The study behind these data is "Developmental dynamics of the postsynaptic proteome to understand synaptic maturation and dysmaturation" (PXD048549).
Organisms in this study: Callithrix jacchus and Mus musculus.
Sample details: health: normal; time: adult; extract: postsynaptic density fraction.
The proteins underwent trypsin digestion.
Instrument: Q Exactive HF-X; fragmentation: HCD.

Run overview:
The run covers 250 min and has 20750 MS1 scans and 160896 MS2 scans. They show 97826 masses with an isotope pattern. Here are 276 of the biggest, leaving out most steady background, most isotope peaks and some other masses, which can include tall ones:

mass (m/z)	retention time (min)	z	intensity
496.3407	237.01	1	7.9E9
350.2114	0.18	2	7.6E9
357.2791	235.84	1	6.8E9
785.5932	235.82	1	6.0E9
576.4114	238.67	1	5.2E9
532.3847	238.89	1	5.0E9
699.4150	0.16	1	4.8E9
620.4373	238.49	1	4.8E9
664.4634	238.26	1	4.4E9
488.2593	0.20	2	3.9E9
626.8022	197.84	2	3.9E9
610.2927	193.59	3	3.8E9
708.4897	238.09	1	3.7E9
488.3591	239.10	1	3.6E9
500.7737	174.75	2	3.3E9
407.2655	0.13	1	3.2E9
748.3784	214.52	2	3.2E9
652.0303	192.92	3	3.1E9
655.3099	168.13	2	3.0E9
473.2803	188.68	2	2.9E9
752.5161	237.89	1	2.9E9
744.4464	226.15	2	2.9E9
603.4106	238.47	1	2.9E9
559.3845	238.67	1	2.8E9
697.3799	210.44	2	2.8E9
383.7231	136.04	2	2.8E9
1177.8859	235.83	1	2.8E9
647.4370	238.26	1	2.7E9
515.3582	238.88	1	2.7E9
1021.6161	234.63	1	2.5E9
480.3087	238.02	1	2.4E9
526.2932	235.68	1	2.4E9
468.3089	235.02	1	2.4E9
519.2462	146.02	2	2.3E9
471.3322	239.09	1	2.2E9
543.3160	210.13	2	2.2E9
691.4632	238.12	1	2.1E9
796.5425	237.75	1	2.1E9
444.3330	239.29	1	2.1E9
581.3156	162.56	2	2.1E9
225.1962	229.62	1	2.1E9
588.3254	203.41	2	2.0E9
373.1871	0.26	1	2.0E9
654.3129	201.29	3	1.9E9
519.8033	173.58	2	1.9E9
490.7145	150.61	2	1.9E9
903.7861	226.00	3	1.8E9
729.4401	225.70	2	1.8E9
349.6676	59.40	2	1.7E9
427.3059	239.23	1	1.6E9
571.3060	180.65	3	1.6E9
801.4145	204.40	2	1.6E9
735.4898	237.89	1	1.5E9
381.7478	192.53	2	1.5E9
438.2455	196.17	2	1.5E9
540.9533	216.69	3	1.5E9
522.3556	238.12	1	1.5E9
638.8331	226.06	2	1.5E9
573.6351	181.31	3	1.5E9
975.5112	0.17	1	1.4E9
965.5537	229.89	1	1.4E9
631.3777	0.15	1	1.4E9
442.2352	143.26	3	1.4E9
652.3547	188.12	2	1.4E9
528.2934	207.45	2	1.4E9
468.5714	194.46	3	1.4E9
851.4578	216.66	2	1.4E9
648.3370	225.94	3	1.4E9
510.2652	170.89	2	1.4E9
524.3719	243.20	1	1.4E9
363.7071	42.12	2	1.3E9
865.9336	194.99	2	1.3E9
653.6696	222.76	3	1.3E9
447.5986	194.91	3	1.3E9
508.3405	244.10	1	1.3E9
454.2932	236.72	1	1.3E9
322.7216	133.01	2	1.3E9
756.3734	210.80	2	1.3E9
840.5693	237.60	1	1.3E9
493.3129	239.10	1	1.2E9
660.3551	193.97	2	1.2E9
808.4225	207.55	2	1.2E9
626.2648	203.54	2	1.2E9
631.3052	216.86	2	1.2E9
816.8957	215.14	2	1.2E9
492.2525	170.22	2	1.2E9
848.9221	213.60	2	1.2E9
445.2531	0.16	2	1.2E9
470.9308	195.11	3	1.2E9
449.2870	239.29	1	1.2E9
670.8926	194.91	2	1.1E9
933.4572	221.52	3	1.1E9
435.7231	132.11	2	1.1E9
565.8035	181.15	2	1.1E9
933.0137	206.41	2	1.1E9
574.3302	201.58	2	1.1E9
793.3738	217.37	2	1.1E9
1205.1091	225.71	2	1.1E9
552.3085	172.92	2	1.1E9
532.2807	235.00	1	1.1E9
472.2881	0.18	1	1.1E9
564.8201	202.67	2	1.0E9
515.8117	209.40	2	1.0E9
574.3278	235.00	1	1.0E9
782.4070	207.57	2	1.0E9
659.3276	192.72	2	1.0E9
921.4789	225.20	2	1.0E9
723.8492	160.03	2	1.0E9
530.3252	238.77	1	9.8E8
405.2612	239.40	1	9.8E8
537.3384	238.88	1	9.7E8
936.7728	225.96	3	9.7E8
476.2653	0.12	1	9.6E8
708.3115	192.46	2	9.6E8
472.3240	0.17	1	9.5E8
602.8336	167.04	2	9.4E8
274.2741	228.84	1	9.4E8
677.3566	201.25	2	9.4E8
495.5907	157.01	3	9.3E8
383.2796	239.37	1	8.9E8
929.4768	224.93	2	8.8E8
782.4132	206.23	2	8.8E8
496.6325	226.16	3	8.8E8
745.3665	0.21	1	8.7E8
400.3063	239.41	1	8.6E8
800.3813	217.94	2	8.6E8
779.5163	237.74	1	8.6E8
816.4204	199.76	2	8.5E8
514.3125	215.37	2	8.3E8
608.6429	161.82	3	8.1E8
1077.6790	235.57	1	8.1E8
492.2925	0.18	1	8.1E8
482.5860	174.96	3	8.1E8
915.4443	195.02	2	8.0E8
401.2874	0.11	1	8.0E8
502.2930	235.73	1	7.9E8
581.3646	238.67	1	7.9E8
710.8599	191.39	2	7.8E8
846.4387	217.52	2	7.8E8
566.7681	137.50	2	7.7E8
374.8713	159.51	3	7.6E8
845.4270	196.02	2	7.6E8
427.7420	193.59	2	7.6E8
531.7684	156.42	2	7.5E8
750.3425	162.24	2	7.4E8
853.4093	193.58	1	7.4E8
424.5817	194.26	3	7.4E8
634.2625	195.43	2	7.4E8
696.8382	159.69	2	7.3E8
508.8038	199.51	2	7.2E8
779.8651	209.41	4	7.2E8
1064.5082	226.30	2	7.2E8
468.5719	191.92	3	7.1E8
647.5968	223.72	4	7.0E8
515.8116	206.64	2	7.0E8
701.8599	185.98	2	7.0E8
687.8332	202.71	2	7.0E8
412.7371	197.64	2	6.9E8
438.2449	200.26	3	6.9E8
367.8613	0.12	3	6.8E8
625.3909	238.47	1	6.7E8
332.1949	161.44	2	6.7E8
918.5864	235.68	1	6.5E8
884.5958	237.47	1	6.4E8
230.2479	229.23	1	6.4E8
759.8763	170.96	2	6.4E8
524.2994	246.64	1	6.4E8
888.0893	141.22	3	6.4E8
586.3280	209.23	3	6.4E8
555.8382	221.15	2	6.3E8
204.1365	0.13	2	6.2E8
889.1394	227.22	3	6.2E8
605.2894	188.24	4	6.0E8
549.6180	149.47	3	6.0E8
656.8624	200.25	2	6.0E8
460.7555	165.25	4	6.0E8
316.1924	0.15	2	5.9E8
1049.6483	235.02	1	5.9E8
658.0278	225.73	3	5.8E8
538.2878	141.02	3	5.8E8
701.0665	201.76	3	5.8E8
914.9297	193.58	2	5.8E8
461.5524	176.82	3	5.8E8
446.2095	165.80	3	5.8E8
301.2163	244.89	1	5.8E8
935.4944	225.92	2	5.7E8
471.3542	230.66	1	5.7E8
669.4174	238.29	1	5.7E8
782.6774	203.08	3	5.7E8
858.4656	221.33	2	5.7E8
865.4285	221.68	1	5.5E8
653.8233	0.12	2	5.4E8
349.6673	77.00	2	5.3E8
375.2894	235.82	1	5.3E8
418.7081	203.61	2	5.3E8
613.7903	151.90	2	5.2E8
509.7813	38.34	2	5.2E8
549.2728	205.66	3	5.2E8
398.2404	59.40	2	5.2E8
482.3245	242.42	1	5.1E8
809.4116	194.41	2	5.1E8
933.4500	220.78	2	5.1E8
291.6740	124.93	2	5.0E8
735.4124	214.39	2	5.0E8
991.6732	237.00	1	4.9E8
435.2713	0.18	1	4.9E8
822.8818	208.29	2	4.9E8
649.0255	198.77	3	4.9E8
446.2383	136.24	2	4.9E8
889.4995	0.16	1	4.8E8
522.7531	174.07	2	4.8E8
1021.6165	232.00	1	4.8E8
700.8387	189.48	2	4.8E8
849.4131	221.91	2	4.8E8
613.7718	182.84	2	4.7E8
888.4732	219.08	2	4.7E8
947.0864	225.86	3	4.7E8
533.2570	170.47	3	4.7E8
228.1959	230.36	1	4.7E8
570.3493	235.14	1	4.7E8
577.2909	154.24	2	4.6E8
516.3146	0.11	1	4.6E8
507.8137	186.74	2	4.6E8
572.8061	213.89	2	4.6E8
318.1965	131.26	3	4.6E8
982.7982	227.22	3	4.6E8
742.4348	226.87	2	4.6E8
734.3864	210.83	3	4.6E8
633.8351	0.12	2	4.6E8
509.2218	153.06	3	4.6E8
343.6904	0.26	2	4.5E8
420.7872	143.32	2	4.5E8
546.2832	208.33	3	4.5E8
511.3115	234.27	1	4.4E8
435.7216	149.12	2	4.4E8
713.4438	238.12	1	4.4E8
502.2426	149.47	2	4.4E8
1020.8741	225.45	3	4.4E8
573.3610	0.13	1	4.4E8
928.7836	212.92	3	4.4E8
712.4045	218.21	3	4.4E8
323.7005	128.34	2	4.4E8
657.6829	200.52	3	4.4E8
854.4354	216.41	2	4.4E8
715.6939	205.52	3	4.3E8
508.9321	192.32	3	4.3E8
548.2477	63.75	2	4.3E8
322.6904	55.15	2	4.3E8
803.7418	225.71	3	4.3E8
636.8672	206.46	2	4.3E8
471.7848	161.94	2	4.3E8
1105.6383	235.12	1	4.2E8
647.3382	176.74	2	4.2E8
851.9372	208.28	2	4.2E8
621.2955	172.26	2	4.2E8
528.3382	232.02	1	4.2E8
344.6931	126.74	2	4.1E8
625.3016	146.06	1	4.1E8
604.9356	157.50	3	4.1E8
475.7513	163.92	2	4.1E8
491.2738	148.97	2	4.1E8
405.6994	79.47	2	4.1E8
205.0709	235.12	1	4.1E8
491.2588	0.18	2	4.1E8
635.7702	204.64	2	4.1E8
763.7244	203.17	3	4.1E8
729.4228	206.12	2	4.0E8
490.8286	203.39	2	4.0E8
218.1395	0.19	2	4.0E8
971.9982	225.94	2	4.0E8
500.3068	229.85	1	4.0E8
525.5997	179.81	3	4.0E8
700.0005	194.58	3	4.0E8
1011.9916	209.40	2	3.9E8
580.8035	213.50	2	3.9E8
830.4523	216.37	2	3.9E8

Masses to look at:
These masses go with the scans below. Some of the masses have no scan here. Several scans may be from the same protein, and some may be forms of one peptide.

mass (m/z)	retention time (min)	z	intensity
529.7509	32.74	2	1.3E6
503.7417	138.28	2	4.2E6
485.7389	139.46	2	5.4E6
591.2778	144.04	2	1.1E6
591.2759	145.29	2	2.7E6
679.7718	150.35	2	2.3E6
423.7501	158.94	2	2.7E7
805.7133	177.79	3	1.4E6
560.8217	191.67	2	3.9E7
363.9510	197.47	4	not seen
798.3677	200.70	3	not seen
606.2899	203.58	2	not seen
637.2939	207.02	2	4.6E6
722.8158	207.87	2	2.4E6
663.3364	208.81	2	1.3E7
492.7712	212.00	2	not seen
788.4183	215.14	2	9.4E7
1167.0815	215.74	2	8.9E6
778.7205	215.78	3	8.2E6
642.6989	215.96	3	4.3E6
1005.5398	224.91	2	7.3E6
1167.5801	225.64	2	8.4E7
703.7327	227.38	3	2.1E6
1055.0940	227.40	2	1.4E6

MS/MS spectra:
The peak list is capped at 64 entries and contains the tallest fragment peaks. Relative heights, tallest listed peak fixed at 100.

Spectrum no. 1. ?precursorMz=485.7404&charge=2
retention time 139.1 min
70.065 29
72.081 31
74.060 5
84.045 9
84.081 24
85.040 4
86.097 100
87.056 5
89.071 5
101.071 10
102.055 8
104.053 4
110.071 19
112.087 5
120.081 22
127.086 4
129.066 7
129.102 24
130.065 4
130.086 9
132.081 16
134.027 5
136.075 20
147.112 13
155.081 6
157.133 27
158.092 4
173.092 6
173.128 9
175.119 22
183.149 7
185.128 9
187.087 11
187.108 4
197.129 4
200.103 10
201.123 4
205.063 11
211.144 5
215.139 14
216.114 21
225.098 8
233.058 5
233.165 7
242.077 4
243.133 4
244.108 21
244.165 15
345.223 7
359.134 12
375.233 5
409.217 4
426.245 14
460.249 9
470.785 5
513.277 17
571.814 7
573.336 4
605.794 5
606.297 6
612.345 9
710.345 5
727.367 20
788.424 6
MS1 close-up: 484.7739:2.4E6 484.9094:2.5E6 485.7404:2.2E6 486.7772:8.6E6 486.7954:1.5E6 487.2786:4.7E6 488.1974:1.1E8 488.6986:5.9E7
Candidates, best first:
- GWDVSPGPR [very strong, 99%]
From: Proline-rich transmembrane protein 3 (PRRT3, U3EJF5)
Assigned peaks: 175.119 = y1 | 426.245 = y4 | 513.277 = y5 | 612.345 = y6 | 727.367 = y7 | 244.108 = b2 | 359.134 = b3 | 158.092 = y1-NH3 | 409.217 = y4-NH3 | 710.345 = y7-NH3 | 216.114 = a2 | 70.065 = immonium P | 72.081 = immonium V | 112.087 = immonium R-NH3

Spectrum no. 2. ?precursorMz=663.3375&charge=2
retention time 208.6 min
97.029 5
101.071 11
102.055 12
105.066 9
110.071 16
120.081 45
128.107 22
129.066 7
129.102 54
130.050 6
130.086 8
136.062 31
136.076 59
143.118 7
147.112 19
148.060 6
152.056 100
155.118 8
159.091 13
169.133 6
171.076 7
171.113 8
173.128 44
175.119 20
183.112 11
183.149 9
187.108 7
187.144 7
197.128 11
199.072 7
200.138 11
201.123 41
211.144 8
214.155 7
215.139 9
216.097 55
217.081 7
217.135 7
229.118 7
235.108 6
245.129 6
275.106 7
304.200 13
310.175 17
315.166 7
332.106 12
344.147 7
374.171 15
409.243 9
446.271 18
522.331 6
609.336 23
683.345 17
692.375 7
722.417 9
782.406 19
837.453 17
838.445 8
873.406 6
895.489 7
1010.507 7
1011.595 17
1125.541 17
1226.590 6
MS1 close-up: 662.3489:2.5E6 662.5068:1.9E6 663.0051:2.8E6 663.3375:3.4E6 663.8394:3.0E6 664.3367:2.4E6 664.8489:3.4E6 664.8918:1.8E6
Candidates, best first:
- VTDDLVC(+58.01)LVYK [very strong, 99%]
From: Signal recognition particle 9 kDa protein (SRP9, F7IIG1)
Assigned peaks: 147.112 = y1 | 310.175 = y2 | 409.243 = y3 | 522.331 = y4 | 683.345 = y5 | 782.406 = y6 | 895.489 = y7 | 1010.507 = y8 | 1125.541 = y9 | 1226.590 = y10 | 201.123 = b2 | 129.102 = y1-H2O | 130.086 = y1-NH3 | 183.112 = b2-H2O | 173.128 = a2 | 332.106 = int(TDD) | 344.147 = int(DDL) | 374.171 = int(LVC(+58.01)) | 136.076 = immonium Y

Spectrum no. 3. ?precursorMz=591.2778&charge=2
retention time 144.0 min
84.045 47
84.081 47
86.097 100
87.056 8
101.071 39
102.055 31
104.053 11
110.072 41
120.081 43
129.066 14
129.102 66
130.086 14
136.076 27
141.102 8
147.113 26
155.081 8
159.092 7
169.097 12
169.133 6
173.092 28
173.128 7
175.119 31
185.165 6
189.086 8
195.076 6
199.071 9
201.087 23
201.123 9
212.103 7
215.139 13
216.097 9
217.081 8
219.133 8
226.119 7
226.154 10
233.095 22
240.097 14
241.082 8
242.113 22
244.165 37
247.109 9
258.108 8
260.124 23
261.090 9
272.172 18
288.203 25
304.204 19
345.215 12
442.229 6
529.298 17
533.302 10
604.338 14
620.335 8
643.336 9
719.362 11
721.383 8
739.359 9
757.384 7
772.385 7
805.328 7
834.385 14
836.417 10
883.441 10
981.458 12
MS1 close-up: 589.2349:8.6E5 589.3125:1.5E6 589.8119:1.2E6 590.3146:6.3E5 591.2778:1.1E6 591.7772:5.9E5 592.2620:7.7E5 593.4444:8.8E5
Candidates, best first:
- AEFDDAGSTLR [very strong, 99%]
From: Proline-rich transmembrane protein 3 (PRRT3, U3EJF5)
Assigned peaks: 175.119 = y1 | 288.203 = y2 | 533.302 = y5 | 604.338 = y6 | 719.362 = y7 | 834.385 = y8 | 981.458 = y9 | 201.087 = b2 | 173.092 = a2 | 216.097 = int(AGS) | 84.045 = immonium E-H2O | 86.097 = immonium L/I | 102.055 = immonium E | 120.081 = immonium F

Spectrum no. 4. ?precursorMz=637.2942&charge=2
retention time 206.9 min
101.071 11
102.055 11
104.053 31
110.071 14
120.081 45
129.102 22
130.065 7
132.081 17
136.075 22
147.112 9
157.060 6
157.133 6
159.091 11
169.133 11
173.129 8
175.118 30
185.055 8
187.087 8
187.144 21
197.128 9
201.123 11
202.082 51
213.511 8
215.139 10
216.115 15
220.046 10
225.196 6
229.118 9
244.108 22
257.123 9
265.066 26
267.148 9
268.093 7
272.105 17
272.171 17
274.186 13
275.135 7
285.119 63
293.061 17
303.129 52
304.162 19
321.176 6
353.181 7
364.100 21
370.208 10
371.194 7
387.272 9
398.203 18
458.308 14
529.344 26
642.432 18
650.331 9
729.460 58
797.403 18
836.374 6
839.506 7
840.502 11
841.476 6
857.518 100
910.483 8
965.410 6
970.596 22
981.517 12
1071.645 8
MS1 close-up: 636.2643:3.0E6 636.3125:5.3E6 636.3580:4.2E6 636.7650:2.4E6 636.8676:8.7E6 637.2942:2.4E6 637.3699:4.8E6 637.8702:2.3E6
Candidates, best first:
- MC(+58.01)ALFTDLSSK [very strong, 99%]
From: Dedicator of cytokinesis 3 (DOCK3, U3FQQ1)
Assigned peaks: 147.112 = y1 | 321.176 = y3 | 650.331 = y6 | 797.403 = y7 | 910.483 = y8 | 981.517 = y9 | 293.061 = b2 | 364.100 = b3 | 129.102 = y1-H2O | 265.066 = a2 | 104.053 = immonium M | 120.081 = immonium F

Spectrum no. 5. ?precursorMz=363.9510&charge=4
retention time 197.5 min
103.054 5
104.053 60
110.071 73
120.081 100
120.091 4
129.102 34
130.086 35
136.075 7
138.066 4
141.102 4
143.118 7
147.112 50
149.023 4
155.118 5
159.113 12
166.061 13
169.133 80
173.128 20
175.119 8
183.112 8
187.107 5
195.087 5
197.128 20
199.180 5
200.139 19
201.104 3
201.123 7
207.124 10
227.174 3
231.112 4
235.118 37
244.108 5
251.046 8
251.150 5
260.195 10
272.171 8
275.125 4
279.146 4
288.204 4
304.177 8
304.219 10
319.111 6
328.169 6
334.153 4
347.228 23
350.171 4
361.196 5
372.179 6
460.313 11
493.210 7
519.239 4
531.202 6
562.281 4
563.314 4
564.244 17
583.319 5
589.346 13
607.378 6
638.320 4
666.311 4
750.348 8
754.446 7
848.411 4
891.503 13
Candidates, best first:
- MPVPHHFFLSLK [very strong, 99%]
From: Dedicator of cytokinesis 3 (DOCK3, U3FQQ1)
Assigned peaks: 147.112 = y1 | 260.195 = y2 | 347.228 = y3 | 460.313 = y4 | 607.378 = y5 | 754.446 = y6 | 891.503 = y7 | 563.314 = y9^2 | 328.169 = b3 | 562.281 = b5 | 350.171 = b6^2 | 129.102 = y1-H2O | 130.086 = y1-NH3 | 201.104 = a2 | 169.133 = int(PV-CO) | 173.128 = int(LS-CO) | 183.112 = int(LS-H2O) | 197.128 = int(PV) | 201.123 = int(LS) | 207.124 = int(PH-CO) | 235.118 = int(PH) | 275.125 = int(HH) | 372.179 = int(PHH) | 666.311 = int(PHHFF) | 104.053 = immonium M | 110.071 = immonium H | 120.081 = immonium F

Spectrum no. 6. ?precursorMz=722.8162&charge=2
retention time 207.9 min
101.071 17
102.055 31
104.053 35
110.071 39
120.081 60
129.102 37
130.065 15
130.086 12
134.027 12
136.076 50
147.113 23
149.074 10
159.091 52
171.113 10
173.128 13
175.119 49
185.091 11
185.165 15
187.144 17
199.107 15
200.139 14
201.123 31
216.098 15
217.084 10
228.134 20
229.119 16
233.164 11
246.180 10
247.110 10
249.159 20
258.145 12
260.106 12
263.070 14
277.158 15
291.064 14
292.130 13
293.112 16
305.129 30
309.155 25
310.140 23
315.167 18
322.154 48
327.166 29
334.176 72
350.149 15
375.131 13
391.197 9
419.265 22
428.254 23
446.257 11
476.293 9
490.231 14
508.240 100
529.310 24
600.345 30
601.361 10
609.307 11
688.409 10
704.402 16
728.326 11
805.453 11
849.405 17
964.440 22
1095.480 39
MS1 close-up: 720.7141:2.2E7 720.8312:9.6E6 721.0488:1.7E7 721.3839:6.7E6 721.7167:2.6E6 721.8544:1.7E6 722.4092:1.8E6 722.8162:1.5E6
Candidates, best first:
- WYMDC(+58.01)SAELIR [very strong, 99%]
From: Dedicator of cytokinesis 3 (DOCK3, U3FQQ1)
Assigned peaks: 175.119 = y1 | 601.361 = y5 | 849.405 = y7 | 964.440 = y8 | 1095.480 = y9 | 350.149 = b2 | 322.154 = a2 | 102.055 = immonium E | 104.053 = immonium M | 136.076 = immonium Y | 159.091 = immonium W

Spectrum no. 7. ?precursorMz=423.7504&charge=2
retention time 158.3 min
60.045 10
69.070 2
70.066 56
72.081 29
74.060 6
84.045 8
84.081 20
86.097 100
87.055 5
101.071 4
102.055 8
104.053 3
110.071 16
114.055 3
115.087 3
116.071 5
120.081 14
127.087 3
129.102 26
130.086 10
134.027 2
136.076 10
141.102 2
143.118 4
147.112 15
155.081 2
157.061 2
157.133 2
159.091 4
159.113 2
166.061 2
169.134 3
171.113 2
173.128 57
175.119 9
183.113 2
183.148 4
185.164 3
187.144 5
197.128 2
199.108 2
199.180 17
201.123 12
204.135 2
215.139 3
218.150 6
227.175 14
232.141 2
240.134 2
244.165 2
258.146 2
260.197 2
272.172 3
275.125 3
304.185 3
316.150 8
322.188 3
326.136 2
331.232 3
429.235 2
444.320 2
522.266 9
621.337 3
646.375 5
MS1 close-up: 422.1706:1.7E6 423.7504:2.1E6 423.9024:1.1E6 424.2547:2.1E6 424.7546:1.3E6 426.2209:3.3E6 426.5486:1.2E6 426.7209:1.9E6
Candidates, best first:
- SLSDIIAK [very strong, 98%]
From: ATP synthase peripheral stalk subunit OSCP, mitochondrial (ATP5PO, B0VXH3)
Assigned peaks: 147.112 = y1 | 218.150 = y2 | 331.232 = y3 | 444.320 = y4 | 646.375 = y6 | 201.123 = b2 | 129.102 = y1-H2O | 130.086 = y1-NH3 | 183.113 = b2-H2O | 60.045 = a1 | 173.128 = a2 | 316.150 = int(LSD) | 429.235 = int(LSDI) | 84.081 = immonium K-NH3 | 86.097 = immonium L/I

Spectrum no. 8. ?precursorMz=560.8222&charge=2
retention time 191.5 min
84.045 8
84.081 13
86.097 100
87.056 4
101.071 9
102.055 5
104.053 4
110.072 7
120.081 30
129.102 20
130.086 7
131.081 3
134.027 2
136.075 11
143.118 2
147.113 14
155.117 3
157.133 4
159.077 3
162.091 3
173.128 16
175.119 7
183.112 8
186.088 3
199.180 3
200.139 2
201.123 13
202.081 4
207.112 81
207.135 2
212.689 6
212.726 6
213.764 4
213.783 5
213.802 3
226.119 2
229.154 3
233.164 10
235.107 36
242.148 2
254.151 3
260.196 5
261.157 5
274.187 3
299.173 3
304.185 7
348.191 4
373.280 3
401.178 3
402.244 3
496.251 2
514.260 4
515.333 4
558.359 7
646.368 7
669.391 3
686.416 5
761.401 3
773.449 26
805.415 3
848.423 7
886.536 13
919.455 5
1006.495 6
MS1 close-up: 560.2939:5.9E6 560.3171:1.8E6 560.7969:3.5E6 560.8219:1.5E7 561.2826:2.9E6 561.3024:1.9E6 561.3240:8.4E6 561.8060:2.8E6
Candidates, best first:
- SFLSQGQILK [very strong, 99%]
From: ATP synthase peripheral stalk subunit OSCP, mitochondrial (ATP5PO, B0VXH3)
Assigned peaks: 147.113 = y1 | 260.196 = y2 | 373.280 = y3 | 558.359 = y5 | 686.416 = y6 | 773.449 = y7 | 886.536 = y8 | 235.107 = b2 | 348.191 = b3 | 129.102 = y1-H2O | 130.086 = y1-NH3 | 669.391 = y6-NH3 | 207.112 = a2 | 186.088 = int(QG) | 233.164 = int(FL-CO) | 242.148 = int(QI) | 261.157 = int(FL) | 299.173 = int(GQI) | 401.178 = int(SQGQ) | 84.045 = immonium Q-NH3 | 84.081 = immonium K-NH3 | 86.097 = immonium L/I | 101.071 = immonium Q | 120.081 = immonium F
Likely interfering peptide: LSASDMLQVR (2+), giving 175.119 = y1 | 201.123 = b2 | 274.187 = y2 | 402.244 = y3 | 646.368 = y5 | 761.401 = y6 | 848.423 = y7 | 1006.495 = y9

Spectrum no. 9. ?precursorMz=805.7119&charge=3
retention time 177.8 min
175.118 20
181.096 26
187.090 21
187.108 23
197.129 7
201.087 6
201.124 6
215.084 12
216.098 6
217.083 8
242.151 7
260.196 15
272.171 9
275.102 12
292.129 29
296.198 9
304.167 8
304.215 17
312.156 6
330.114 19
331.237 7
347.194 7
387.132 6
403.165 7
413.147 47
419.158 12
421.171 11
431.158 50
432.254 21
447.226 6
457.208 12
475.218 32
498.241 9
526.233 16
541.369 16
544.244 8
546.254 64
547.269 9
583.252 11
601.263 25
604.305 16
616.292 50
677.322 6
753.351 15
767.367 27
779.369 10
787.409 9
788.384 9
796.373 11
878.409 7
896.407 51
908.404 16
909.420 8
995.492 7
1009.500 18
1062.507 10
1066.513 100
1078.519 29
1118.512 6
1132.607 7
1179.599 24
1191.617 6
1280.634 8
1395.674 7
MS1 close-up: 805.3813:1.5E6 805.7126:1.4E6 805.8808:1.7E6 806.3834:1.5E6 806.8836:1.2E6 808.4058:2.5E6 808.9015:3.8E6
Candidates, best first:
- YQEAFFDKDYINKHPGDAEK [strong, 90%]
From: Dedicator of cytokinesis 3 (DOCK3, U3FQQ1)
Assigned peaks: 347.194 = y3 | 616.292 = y6 | 753.351 = y7 | 995.492 = y9 | 498.241 = y9^2 | 1062.507 = y18^2 | 292.129 = b2 | 421.171 = b3 | 275.102 = b2-NH3 | 403.165 = b3-H2O

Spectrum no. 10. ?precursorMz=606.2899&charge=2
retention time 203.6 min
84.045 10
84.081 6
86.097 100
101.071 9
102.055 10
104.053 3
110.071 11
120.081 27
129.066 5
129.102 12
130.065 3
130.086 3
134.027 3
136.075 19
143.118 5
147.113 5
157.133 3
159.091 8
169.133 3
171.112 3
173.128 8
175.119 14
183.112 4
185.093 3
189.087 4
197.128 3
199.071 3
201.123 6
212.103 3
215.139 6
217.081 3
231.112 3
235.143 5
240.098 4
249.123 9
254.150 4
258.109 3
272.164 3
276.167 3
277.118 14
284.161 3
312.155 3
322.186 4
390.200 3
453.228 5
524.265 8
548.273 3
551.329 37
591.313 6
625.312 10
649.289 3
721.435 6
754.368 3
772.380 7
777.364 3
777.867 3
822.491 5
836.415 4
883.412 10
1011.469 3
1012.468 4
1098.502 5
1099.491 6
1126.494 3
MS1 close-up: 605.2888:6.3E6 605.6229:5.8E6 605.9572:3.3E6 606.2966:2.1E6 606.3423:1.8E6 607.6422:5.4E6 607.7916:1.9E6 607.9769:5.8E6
Candidates, best first:
- TVEYAPC(+58.01)RSK [weak, 60%]
From: Integrin alpha-V (Itgav, P43406, Mus musculus), if the peptide is right
Assigned peaks: 147.113 = y1 | 1011.469 = y8 | 201.123 = b2 | 129.102 = y1-H2O | 130.086 = y1-NH3 | 183.112 = b2-H2O | 312.155 = b3-H2O | 173.128 = a2 | 84.045 = immonium E-H2O | 84.081 = immonium K-NH3 | 102.055 = immonium E | 136.075 = immonium Y | 1012.468 = y8 isotope

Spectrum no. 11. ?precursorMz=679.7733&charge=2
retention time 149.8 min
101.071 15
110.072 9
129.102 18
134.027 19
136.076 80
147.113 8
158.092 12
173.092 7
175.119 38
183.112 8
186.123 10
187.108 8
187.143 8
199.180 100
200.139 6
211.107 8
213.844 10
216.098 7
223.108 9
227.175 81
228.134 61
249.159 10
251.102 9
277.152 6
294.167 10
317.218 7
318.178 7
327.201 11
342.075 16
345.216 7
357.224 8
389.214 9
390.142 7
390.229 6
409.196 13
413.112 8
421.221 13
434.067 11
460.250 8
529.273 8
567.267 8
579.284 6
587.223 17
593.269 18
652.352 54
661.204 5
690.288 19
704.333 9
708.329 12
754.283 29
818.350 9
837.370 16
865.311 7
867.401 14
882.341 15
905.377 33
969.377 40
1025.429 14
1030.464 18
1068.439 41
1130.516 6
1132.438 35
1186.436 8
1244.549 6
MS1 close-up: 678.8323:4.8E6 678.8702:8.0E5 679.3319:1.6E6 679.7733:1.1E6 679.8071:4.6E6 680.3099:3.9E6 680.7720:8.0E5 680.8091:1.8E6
Candidates, best first:
- ATC(+58.01)GMEEEQFR [strong, 90%]
From: Dedicator of cytokinesis 3 (DOCK3, U3FQQ1)
Assigned peaks: 175.119 = y1 | 579.284 = y4 | 708.329 = y5 | 837.370 = y6 | 1025.429 = y8 | 1186.436 = y9 | 173.092 = b2 | 158.092 = y1-NH3 | 101.071 = immonium Q
Likely interfering peptide: ILYSQC(+58.01)GDVM(+15.99)R (2+), giving 227.175 = b2 | 421.221 = y3 | 593.269 = y5 | 754.283 = y6 | 882.341 = y7 | 969.377 = y8 | 1132.438 = y9

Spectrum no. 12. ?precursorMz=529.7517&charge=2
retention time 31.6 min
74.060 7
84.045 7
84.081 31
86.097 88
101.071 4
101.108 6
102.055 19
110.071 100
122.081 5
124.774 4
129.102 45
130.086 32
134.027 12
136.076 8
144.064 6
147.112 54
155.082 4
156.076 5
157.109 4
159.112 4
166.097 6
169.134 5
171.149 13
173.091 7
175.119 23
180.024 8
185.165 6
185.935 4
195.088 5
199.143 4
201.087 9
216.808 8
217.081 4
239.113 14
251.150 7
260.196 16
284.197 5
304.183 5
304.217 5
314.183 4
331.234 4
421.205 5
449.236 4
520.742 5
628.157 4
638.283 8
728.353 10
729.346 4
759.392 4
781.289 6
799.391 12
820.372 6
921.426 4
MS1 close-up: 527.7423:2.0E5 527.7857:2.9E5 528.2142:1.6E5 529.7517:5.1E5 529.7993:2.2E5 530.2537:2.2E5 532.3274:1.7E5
Candidates, best first:
- HTDGNLC(+58.01)IK [very strong, 98%]
From: Signal recognition particle 9 kDa protein (SRP9, F7IIG1)
Assigned peaks: 147.112 = y1 | 260.196 = y2 | 421.205 = y3 | 820.372 = y7 | 921.426 = y8 | 239.113 = b2 | 638.283 = b6 | 129.102 = y1-H2O | 130.086 = y1-NH3 | 781.289 = b7-H2O | 520.742 = parent-H2O^2 | 217.081 = int(TD) | 74.060 = immonium T | 84.081 = immonium K-NH3 | 86.097 = immonium L/I | 101.108 = immonium K | 110.071 = immonium H

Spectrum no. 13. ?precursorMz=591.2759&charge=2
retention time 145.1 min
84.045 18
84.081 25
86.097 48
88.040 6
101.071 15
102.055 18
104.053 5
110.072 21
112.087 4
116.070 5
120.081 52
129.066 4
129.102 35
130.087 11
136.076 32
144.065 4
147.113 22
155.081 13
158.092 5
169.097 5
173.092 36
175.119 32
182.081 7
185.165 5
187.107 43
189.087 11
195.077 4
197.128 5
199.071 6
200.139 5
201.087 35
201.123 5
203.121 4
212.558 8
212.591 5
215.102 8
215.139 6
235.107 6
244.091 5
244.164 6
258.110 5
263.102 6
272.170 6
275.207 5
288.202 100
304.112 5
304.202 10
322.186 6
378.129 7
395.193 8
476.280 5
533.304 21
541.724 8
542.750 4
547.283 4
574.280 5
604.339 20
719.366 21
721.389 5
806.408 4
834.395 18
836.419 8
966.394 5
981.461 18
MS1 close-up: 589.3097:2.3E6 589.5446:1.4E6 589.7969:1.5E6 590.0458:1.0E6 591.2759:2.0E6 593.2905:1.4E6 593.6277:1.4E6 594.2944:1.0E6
The same precursor as scan 3. Shared peaks include scan 3's b2, y1, y2, y5, y6, y7, y8 and y9.
Candidates, best first:
- AEFDDAGSTLR [very strong, 99%]
From: Proline-rich transmembrane protein 3 (PRRT3, U3EJF5)
Assigned peaks: 175.119 = y1 | 288.202 = y2 | 476.280 = y4 | 533.304 = y5 | 604.339 = y6 | 719.366 = y7 | 834.395 = y8 | 981.461 = y9 | 201.087 = b2 | 158.092 = y1-NH3 | 173.092 = a2 | 101.071 = int(AG-CO) | 129.066 = int(AG) | 189.087 = int(ST) | 197.128 = int(TL-H2O) | 215.139 = int(TL) | 235.107 = int(FD-CO) | 244.091 = int(DAG) | 263.102 = int(FD) | 378.129 = int(FDD) | 84.045 = immonium E-H2O | 86.097 = immonium L/I | 88.040 = immonium D | 102.055 = immonium E | 112.087 = immonium R-NH3 | 120.081 = immonium F

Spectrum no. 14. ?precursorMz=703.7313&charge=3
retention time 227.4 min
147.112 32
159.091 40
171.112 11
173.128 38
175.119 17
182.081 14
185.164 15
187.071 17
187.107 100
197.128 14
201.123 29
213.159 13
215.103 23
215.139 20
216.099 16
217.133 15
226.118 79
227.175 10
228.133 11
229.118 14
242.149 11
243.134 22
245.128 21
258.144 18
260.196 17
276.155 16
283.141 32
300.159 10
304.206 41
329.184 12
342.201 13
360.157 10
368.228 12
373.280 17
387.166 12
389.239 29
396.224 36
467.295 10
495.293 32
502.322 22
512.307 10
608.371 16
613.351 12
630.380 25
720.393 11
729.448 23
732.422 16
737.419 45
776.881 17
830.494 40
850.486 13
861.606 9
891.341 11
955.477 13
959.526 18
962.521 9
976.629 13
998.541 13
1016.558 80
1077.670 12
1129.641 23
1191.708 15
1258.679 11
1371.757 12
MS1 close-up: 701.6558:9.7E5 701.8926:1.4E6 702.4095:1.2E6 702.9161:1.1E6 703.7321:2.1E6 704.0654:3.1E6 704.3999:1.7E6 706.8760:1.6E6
Candidates, best first:
- GSVPQGLVLEIGETVQILEK [very strong, 99%]
From: Dedicator of cytokinesis 3 (DOCK3, U3FQQ1)
Assigned peaks: 147.112 = y1 | 276.155 = y2 | 389.239 = y3 | 502.322 = y4 | 630.380 = y5 | 729.448 = y6 | 830.494 = y7 | 1016.558 = y9 | 1129.641 = y10 | 1258.679 = y11 | 1371.757 = y12 | 258.144 = y2-H2O | 613.351 = y5-NH3 | 998.541 = y9-H2O | 226.118 = b3-H2O | 962.521 = b10-H2O | 283.141 = int(PQG) | 342.201 = int(VLE) | 396.224 = int(PQGL) | 495.293 = int(PQGLV) | 608.371 = int(PQGLVL)

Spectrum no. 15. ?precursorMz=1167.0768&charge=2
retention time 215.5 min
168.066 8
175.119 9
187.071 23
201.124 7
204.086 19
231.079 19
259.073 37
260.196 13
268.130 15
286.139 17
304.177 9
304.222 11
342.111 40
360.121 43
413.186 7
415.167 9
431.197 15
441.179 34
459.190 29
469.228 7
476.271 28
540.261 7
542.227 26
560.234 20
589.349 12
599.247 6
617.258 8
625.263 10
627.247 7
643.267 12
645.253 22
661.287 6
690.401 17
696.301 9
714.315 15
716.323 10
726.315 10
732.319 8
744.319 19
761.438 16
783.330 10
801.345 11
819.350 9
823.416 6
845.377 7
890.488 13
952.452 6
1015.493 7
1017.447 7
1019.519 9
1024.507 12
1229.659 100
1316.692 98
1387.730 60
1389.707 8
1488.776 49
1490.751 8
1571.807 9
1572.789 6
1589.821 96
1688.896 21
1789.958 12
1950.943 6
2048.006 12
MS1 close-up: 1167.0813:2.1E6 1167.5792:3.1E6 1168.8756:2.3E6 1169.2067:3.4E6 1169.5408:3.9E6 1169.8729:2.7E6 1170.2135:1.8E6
Candidates, best first:
- GEVPC(+58.01)TVTTASPLEEATLSELK [very strong, 99%]
From: ATP synthase peripheral stalk subunit OSCP, mitochondrial (ATP5PO, B0VXH3)
Assigned peaks: 260.196 = y2 | 476.271 = y4 | 589.349 = y5 | 690.401 = y6 | 761.438 = y7 | 890.488 = y8 | 1019.519 = y9 | 1229.659 = y11 | 1316.692 = y12 | 1387.730 = y13 | 1488.776 = y14 | 1589.821 = y15 | 1688.896 = y16 | 1950.943 = y18 | 2048.006 = y19 | 1024.507 = y19^2 | 187.071 = b2 | 286.139 = b3 | 645.253 = b6 | 744.319 = b7 | 845.377 = b8 | 1017.447 = b10 | 1571.807 = y15-H2O | 1572.789 = y15-NH3 | 1015.493 = y19-H2O^2 | 268.130 = b3-H2O | 627.247 = b6-H2O | 726.315 = b7-H2O | 617.258 = a6 | 716.323 = a7 | 201.124 = int(TV) | 231.079 = int(PC(+58.01)-CO) | 259.073 = int(PC(+58.01)) | 342.111 = int(PC(+58.01)T-H2O) | 360.121 = int(PC(+58.01)T) | 459.190 = int(VPC(+58.01)T) | 469.228 = int(PLEE) | 560.234 = int(PC(+58.01)TVT) | 661.287 = int(PC(+58.01)TVTT)

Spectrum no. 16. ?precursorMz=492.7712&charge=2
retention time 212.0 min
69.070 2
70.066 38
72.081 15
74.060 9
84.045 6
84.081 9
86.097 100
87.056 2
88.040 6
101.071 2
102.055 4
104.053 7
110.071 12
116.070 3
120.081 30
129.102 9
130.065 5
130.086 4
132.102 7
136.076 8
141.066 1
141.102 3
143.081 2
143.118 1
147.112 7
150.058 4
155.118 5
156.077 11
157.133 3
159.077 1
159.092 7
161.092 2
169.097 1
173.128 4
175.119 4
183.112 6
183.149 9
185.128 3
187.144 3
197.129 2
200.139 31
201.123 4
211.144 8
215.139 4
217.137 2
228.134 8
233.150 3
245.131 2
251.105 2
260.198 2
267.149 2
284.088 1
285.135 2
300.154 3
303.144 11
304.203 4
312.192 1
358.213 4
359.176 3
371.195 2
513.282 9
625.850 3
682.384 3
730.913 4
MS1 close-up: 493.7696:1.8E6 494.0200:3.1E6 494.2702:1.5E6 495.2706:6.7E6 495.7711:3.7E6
Candidates, best first:
- NIMIPIFH [very weak, 30%]
From: Dedicator of cytokinesis 3 (DOCK3, U3FQQ1), if the peptide is right
Assigned peaks: 156.077 = y1 | 303.144 = y2 | 513.282 = y4 | 228.134 = b2 | 359.176 = b3 | 285.135 = y2-H2O | 87.056 = a1 | 200.139 = a2 | 183.149 = int(IP-CO) | 211.144 = int(IP) | 217.137 = int(IM-CO) | 245.131 = int(IM) | 358.213 = int(IMI) | 70.066 = immonium P | 86.097 = immonium L/I | 104.053 = immonium M | 110.071 = immonium H | 120.081 = immonium F

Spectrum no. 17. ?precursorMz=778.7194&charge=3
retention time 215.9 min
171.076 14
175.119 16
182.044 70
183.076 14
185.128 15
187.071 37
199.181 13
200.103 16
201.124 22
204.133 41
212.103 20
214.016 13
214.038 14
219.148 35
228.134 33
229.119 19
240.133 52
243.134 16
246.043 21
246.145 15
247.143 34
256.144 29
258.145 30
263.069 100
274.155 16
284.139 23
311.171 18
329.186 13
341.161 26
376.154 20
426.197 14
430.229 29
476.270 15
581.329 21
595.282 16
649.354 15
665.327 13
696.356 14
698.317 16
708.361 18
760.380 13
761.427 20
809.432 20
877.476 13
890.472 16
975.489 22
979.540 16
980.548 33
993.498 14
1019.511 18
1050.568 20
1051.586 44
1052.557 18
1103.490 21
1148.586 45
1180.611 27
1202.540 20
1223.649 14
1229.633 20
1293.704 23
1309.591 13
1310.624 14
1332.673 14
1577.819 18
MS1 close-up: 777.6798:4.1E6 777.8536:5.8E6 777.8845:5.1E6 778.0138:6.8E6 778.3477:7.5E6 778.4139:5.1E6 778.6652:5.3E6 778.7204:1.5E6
Candidates, best first:
- GEVPC(+58.01)TVTTASPLEEATLSELK via the M+1 peak [weak, 60%]
From: ATP synthase peripheral stalk subunit OSCP, mitochondrial (ATP5PO, B0VXH3), if the peptide is right
Assigned peaks: 476.270 = y4 | 761.427 = y7 | 890.472 = y8 | 1019.511 = y9 | 1229.633 = y11 | 187.071 = b2 | 258.145 = a3

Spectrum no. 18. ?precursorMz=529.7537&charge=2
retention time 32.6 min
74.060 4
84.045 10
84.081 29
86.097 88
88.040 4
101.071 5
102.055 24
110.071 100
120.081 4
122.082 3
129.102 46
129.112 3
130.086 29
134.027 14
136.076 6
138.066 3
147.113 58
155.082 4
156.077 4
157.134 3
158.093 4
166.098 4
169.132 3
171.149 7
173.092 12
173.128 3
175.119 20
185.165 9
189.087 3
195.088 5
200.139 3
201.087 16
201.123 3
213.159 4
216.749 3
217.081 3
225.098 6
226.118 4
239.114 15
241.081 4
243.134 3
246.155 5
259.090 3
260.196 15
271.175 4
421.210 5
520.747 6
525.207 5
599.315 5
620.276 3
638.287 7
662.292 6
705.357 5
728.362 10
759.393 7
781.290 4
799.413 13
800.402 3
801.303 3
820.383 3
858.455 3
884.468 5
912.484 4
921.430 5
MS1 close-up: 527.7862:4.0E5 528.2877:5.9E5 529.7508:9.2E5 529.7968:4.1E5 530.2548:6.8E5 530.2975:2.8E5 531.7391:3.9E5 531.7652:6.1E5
Same precursor as scan 12. The peaks in common include scan 12's b2, b6, y1, y2, y3, y7 and y8.
Candidates, best first:
- HTDGNLC(+58.01)IK [strong, 90%]
From: Signal recognition particle 9 kDa protein (SRP9, F7IIG1)
Assigned peaks: 147.113 = y1 | 260.196 = y2 | 421.210 = y3 | 705.357 = y6 | 820.383 = y7 | 921.430 = y8 | 239.114 = b2 | 525.207 = b5 | 638.287 = b6 | 129.102 = y1-H2O | 130.086 = y1-NH3 | 620.276 = b6-H2O | 781.290 = b7-H2O | 520.747 = parent-H2O^2 | 189.087 = int(TD-CO) | 217.081 = int(TD) | 74.060 = immonium T | 84.081 = immonium K-NH3 | 86.097 = immonium L/I | 88.040 = immonium D | 110.071 = immonium H

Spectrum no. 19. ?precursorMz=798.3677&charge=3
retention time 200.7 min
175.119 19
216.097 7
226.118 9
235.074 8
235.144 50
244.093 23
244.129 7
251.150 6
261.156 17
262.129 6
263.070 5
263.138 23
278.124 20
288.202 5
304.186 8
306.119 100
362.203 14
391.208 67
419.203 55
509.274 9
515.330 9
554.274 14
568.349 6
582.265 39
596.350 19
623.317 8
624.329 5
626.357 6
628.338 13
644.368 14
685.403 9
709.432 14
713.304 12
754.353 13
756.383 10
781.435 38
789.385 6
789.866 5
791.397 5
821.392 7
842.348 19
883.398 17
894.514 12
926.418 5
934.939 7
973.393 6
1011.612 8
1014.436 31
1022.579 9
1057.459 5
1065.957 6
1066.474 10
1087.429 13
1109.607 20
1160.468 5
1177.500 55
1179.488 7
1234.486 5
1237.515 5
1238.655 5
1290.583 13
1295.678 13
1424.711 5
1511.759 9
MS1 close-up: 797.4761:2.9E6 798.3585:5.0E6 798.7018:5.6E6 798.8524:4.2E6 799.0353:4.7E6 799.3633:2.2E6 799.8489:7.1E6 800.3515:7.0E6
Candidates, best first:
- VYTC(+58.01)NNESEWSQIHENIIR [very strong, 99%]
From: Dedicator of cytokinesis 3 (DOCK3, U3FQQ1)
Assigned peaks: 175.119 = y1 | 288.202 = y2 | 515.330 = y4 | 644.368 = y5 | 781.435 = y6 | 894.514 = y7 | 1022.579 = y8 | 1109.607 = y9 | 1295.678 = y10 | 1424.711 = y11 | 1511.759 = y12 | 756.383 = y12^2 | 934.939 = y15^2 | 263.138 = b2 | 626.357 = y5-H2O | 1057.459 = y17-NH3^2 | 235.144 = a2

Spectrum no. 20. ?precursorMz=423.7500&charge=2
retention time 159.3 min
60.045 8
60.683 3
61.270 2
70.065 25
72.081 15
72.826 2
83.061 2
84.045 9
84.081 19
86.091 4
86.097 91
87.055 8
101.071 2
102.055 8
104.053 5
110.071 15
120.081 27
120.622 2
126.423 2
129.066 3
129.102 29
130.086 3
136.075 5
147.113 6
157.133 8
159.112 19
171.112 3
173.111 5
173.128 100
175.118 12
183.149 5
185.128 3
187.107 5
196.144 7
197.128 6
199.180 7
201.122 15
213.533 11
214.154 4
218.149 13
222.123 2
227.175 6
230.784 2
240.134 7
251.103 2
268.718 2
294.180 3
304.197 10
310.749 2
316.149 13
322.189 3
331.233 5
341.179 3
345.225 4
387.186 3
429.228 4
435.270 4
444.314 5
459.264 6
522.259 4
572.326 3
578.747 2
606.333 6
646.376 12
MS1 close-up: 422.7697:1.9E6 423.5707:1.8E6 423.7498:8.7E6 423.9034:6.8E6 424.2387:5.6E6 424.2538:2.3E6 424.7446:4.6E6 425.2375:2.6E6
The same precursor as scan 7. Shared peaks include scan 7's b2, y1, y2, y3, y4 and y6.
Candidates, best first:
- SLSDIIAK [strong, 95%]
From: ATP synthase peripheral stalk subunit OSCP, mitochondrial (ATP5PO, B0VXH3)
Assigned peaks: 147.113 = y1 | 218.149 = y2 | 331.233 = y3 | 444.314 = y4 | 646.376 = y6 | 201.122 = b2 | 129.102 = y1-H2O | 130.086 = y1-NH3 | 60.045 = a1 | 173.128 = a2 | 157.133 = int(IA-CO) | 185.128 = int(IA) | 199.180 = int(II-CO) | 227.175 = int(II) | 316.149 = int(LSD) | 84.081 = immonium K-NH3 | 86.097 = immonium L/I

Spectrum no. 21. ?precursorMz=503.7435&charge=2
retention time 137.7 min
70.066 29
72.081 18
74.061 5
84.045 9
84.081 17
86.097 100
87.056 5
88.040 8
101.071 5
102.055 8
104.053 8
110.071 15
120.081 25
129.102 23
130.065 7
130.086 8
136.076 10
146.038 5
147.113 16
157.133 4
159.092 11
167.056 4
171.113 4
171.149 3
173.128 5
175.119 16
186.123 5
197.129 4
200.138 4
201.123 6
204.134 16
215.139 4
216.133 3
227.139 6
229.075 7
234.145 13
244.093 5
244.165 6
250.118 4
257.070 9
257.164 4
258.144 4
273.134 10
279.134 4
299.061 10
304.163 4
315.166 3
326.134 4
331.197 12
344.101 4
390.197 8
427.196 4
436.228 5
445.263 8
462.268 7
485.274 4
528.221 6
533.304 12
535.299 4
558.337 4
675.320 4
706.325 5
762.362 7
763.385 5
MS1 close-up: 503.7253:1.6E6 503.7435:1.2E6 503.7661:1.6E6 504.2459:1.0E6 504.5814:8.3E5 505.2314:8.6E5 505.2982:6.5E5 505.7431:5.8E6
Candidates, best first:
- ENPMVFNR [weak, 45%]
- ENKSSEQGK [very weak, 10%]
More than one peptide fits the precursor and some of the fragments.
From: Dedicator of cytokinesis 3 (DOCK3, U3FQQ1), if the peptide is right
Assigned peaks for the first candidate: 175.119 = y1 | 436.228 = y3 | 535.299 = y4 | 763.385 = y6 | 244.093 = b2 | 102.055 = a1 | 70.066 = immonium P | 72.081 = immonium V | 84.045 = immonium E-H2O | 87.056 = immonium N | 104.053 = immonium M | 120.081 = immonium F

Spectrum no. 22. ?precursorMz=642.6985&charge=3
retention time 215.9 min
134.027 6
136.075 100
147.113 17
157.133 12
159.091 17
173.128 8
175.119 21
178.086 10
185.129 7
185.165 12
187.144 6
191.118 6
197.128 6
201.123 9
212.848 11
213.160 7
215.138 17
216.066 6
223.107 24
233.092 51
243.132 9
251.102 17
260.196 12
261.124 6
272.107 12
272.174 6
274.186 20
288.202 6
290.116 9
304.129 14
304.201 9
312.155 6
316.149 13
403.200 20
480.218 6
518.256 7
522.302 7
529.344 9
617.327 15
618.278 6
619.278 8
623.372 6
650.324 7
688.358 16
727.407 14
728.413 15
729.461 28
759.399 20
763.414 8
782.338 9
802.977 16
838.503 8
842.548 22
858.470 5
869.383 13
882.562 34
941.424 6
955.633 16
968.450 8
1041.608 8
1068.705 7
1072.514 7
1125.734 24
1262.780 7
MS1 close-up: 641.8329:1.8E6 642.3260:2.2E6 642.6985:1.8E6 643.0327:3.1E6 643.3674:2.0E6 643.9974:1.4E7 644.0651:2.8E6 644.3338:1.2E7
Candidates, best first:
- YSAPSASHGLIISLQLLR [very strong, 99%]
From: Dedicator of cytokinesis 3 (DOCK3, U3FQQ1)
Assigned peaks: 175.119 = y1 | 288.202 = y2 | 529.344 = y4 | 729.461 = y6 | 842.548 = y7 | 955.633 = y8 | 1068.705 = y9 | 1125.734 = y10 | 1262.780 = y11 | 802.977 = y15^2 | 838.503 = y16^2 | 251.102 = b2 | 233.092 = b2-H2O | 304.129 = b3-H2O | 223.107 = a2 | 173.128 = int(IS-CO) | 201.123 = int(IS) | 480.218 = int(PSASH) | 136.075 = immonium Y

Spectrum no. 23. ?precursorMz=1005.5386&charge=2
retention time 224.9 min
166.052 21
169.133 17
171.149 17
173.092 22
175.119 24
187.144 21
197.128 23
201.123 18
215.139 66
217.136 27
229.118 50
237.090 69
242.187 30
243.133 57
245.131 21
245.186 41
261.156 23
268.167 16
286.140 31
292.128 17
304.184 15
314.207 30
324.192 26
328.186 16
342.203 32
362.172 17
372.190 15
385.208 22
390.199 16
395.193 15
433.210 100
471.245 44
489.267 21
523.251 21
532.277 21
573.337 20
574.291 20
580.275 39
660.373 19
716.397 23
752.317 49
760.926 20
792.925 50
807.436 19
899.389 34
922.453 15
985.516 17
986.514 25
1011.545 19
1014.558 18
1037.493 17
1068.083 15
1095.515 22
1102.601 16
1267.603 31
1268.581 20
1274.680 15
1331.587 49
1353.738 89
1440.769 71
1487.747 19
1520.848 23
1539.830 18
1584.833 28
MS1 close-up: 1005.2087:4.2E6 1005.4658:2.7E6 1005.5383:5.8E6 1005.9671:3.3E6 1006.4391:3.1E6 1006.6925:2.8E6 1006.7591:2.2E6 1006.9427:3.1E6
Candidates, best first:
- ELVEVSPLENAIQVVENK [very strong, 99%]
From: Dedicator of cytokinesis 3 (DOCK3, U3FQQ1)
Assigned peaks: 261.156 = y2 | 390.199 = y3 | 489.267 = y4 | 716.397 = y6 | 1014.558 = y9 | 1353.738 = y12 | 1440.769 = y13 | 1539.830 = y14 | 243.133 = b2 | 342.203 = b3 | 471.245 = b4 | 372.190 = y3-H2O | 324.192 = b3-H2O | 215.139 = a2 | 314.207 = a3 | 328.186 = int(VEV)

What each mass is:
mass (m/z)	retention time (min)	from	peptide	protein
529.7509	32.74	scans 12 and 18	HTDGNLC(+58.01)IK	SRP9
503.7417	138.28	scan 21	ENPMVFNR (only a guess)	DOCK3, if the peptide is right
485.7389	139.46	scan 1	GWDVSPGPR	PRRT3
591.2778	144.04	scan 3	AEFDDAGSTLR	PRRT3
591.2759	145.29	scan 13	AEFDDAGSTLR	PRRT3
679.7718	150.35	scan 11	ATC(+58.01)GMEEEQFR	DOCK3
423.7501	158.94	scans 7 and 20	SLSDIIAK	ATP5PO
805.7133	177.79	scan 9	YQEAFFDKDYINKHPGDAEK	DOCK3
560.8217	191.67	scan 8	SFLSQGQILK	ATP5PO
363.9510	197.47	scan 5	MPVPHHFFLSLK	DOCK3
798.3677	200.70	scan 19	VYTC(+58.01)NNESEWSQIHENIIR	DOCK3
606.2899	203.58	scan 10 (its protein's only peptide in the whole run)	TVEYAPC(+58.01)RSK (uncertain)	Itgav, if the peptide is right (rests on one peptide)
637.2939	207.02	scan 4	MC(+58.01)ALFTDLSSK	DOCK3
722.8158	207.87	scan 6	WYMDC(+58.01)SAELIR	DOCK3
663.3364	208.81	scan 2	VTDDLVC(+58.01)LVYK	SRP9
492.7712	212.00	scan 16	NIMIPIFH (only a guess)	DOCK3, if the peptide is right
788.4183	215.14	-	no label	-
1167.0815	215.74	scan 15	GEVPC(+58.01)TVTTASPLEEATLSELK	ATP5PO
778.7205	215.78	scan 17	GEVPC(+58.01)TVTTASPLEEATLSELK via the M+1 peak (uncertain)	ATP5PO, if the peptide is right
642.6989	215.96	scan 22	YSAPSASHGLIISLQLLR	DOCK3
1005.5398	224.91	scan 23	ELVEVSPLENAIQVVENK	DOCK3
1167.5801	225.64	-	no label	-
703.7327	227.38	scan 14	GSVPQGLVLEIGETVQILEK	DOCK3
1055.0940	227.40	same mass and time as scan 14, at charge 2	GSVPQGLVLEIGETVQILEK	DOCK3

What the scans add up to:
- Scans 1, 3 and 13: 2 peptides of Proline-rich transmembrane protein 3 (PRRT3, U3EJF5). These scans cover residues 634-642 and 862-872 of its 984 residues.
- Scans 2, 12 and 18: 2 peptides of Signal recognition particle 9 kDa protein (SRP9, F7IIG1). These scans cover residues 33-52 of its 86 residues.
- Scans 4, 5, 6, 9, 11, 14, 19, 22 and 23: 9 peptides of Dedicator of cytokinesis 3 (DOCK3, U3FQQ1). These scans cover residues 19-38, 211-222, 271-281, 344-362, 368-385, 709-719, 747-757, 1500-1517 and 1559-1578 of its 2030 residues. Scans 16 and 21 may belong here too.
- Scans 7, 8, 15 and 20: 3 peptides of ATP synthase peripheral stalk subunit OSCP, mitochondrial (ATP5PO, B0VXH3). These scans cover residues 91-98, 137-158 and 163-172 of its 213 residues. Scan 17 may belong here too.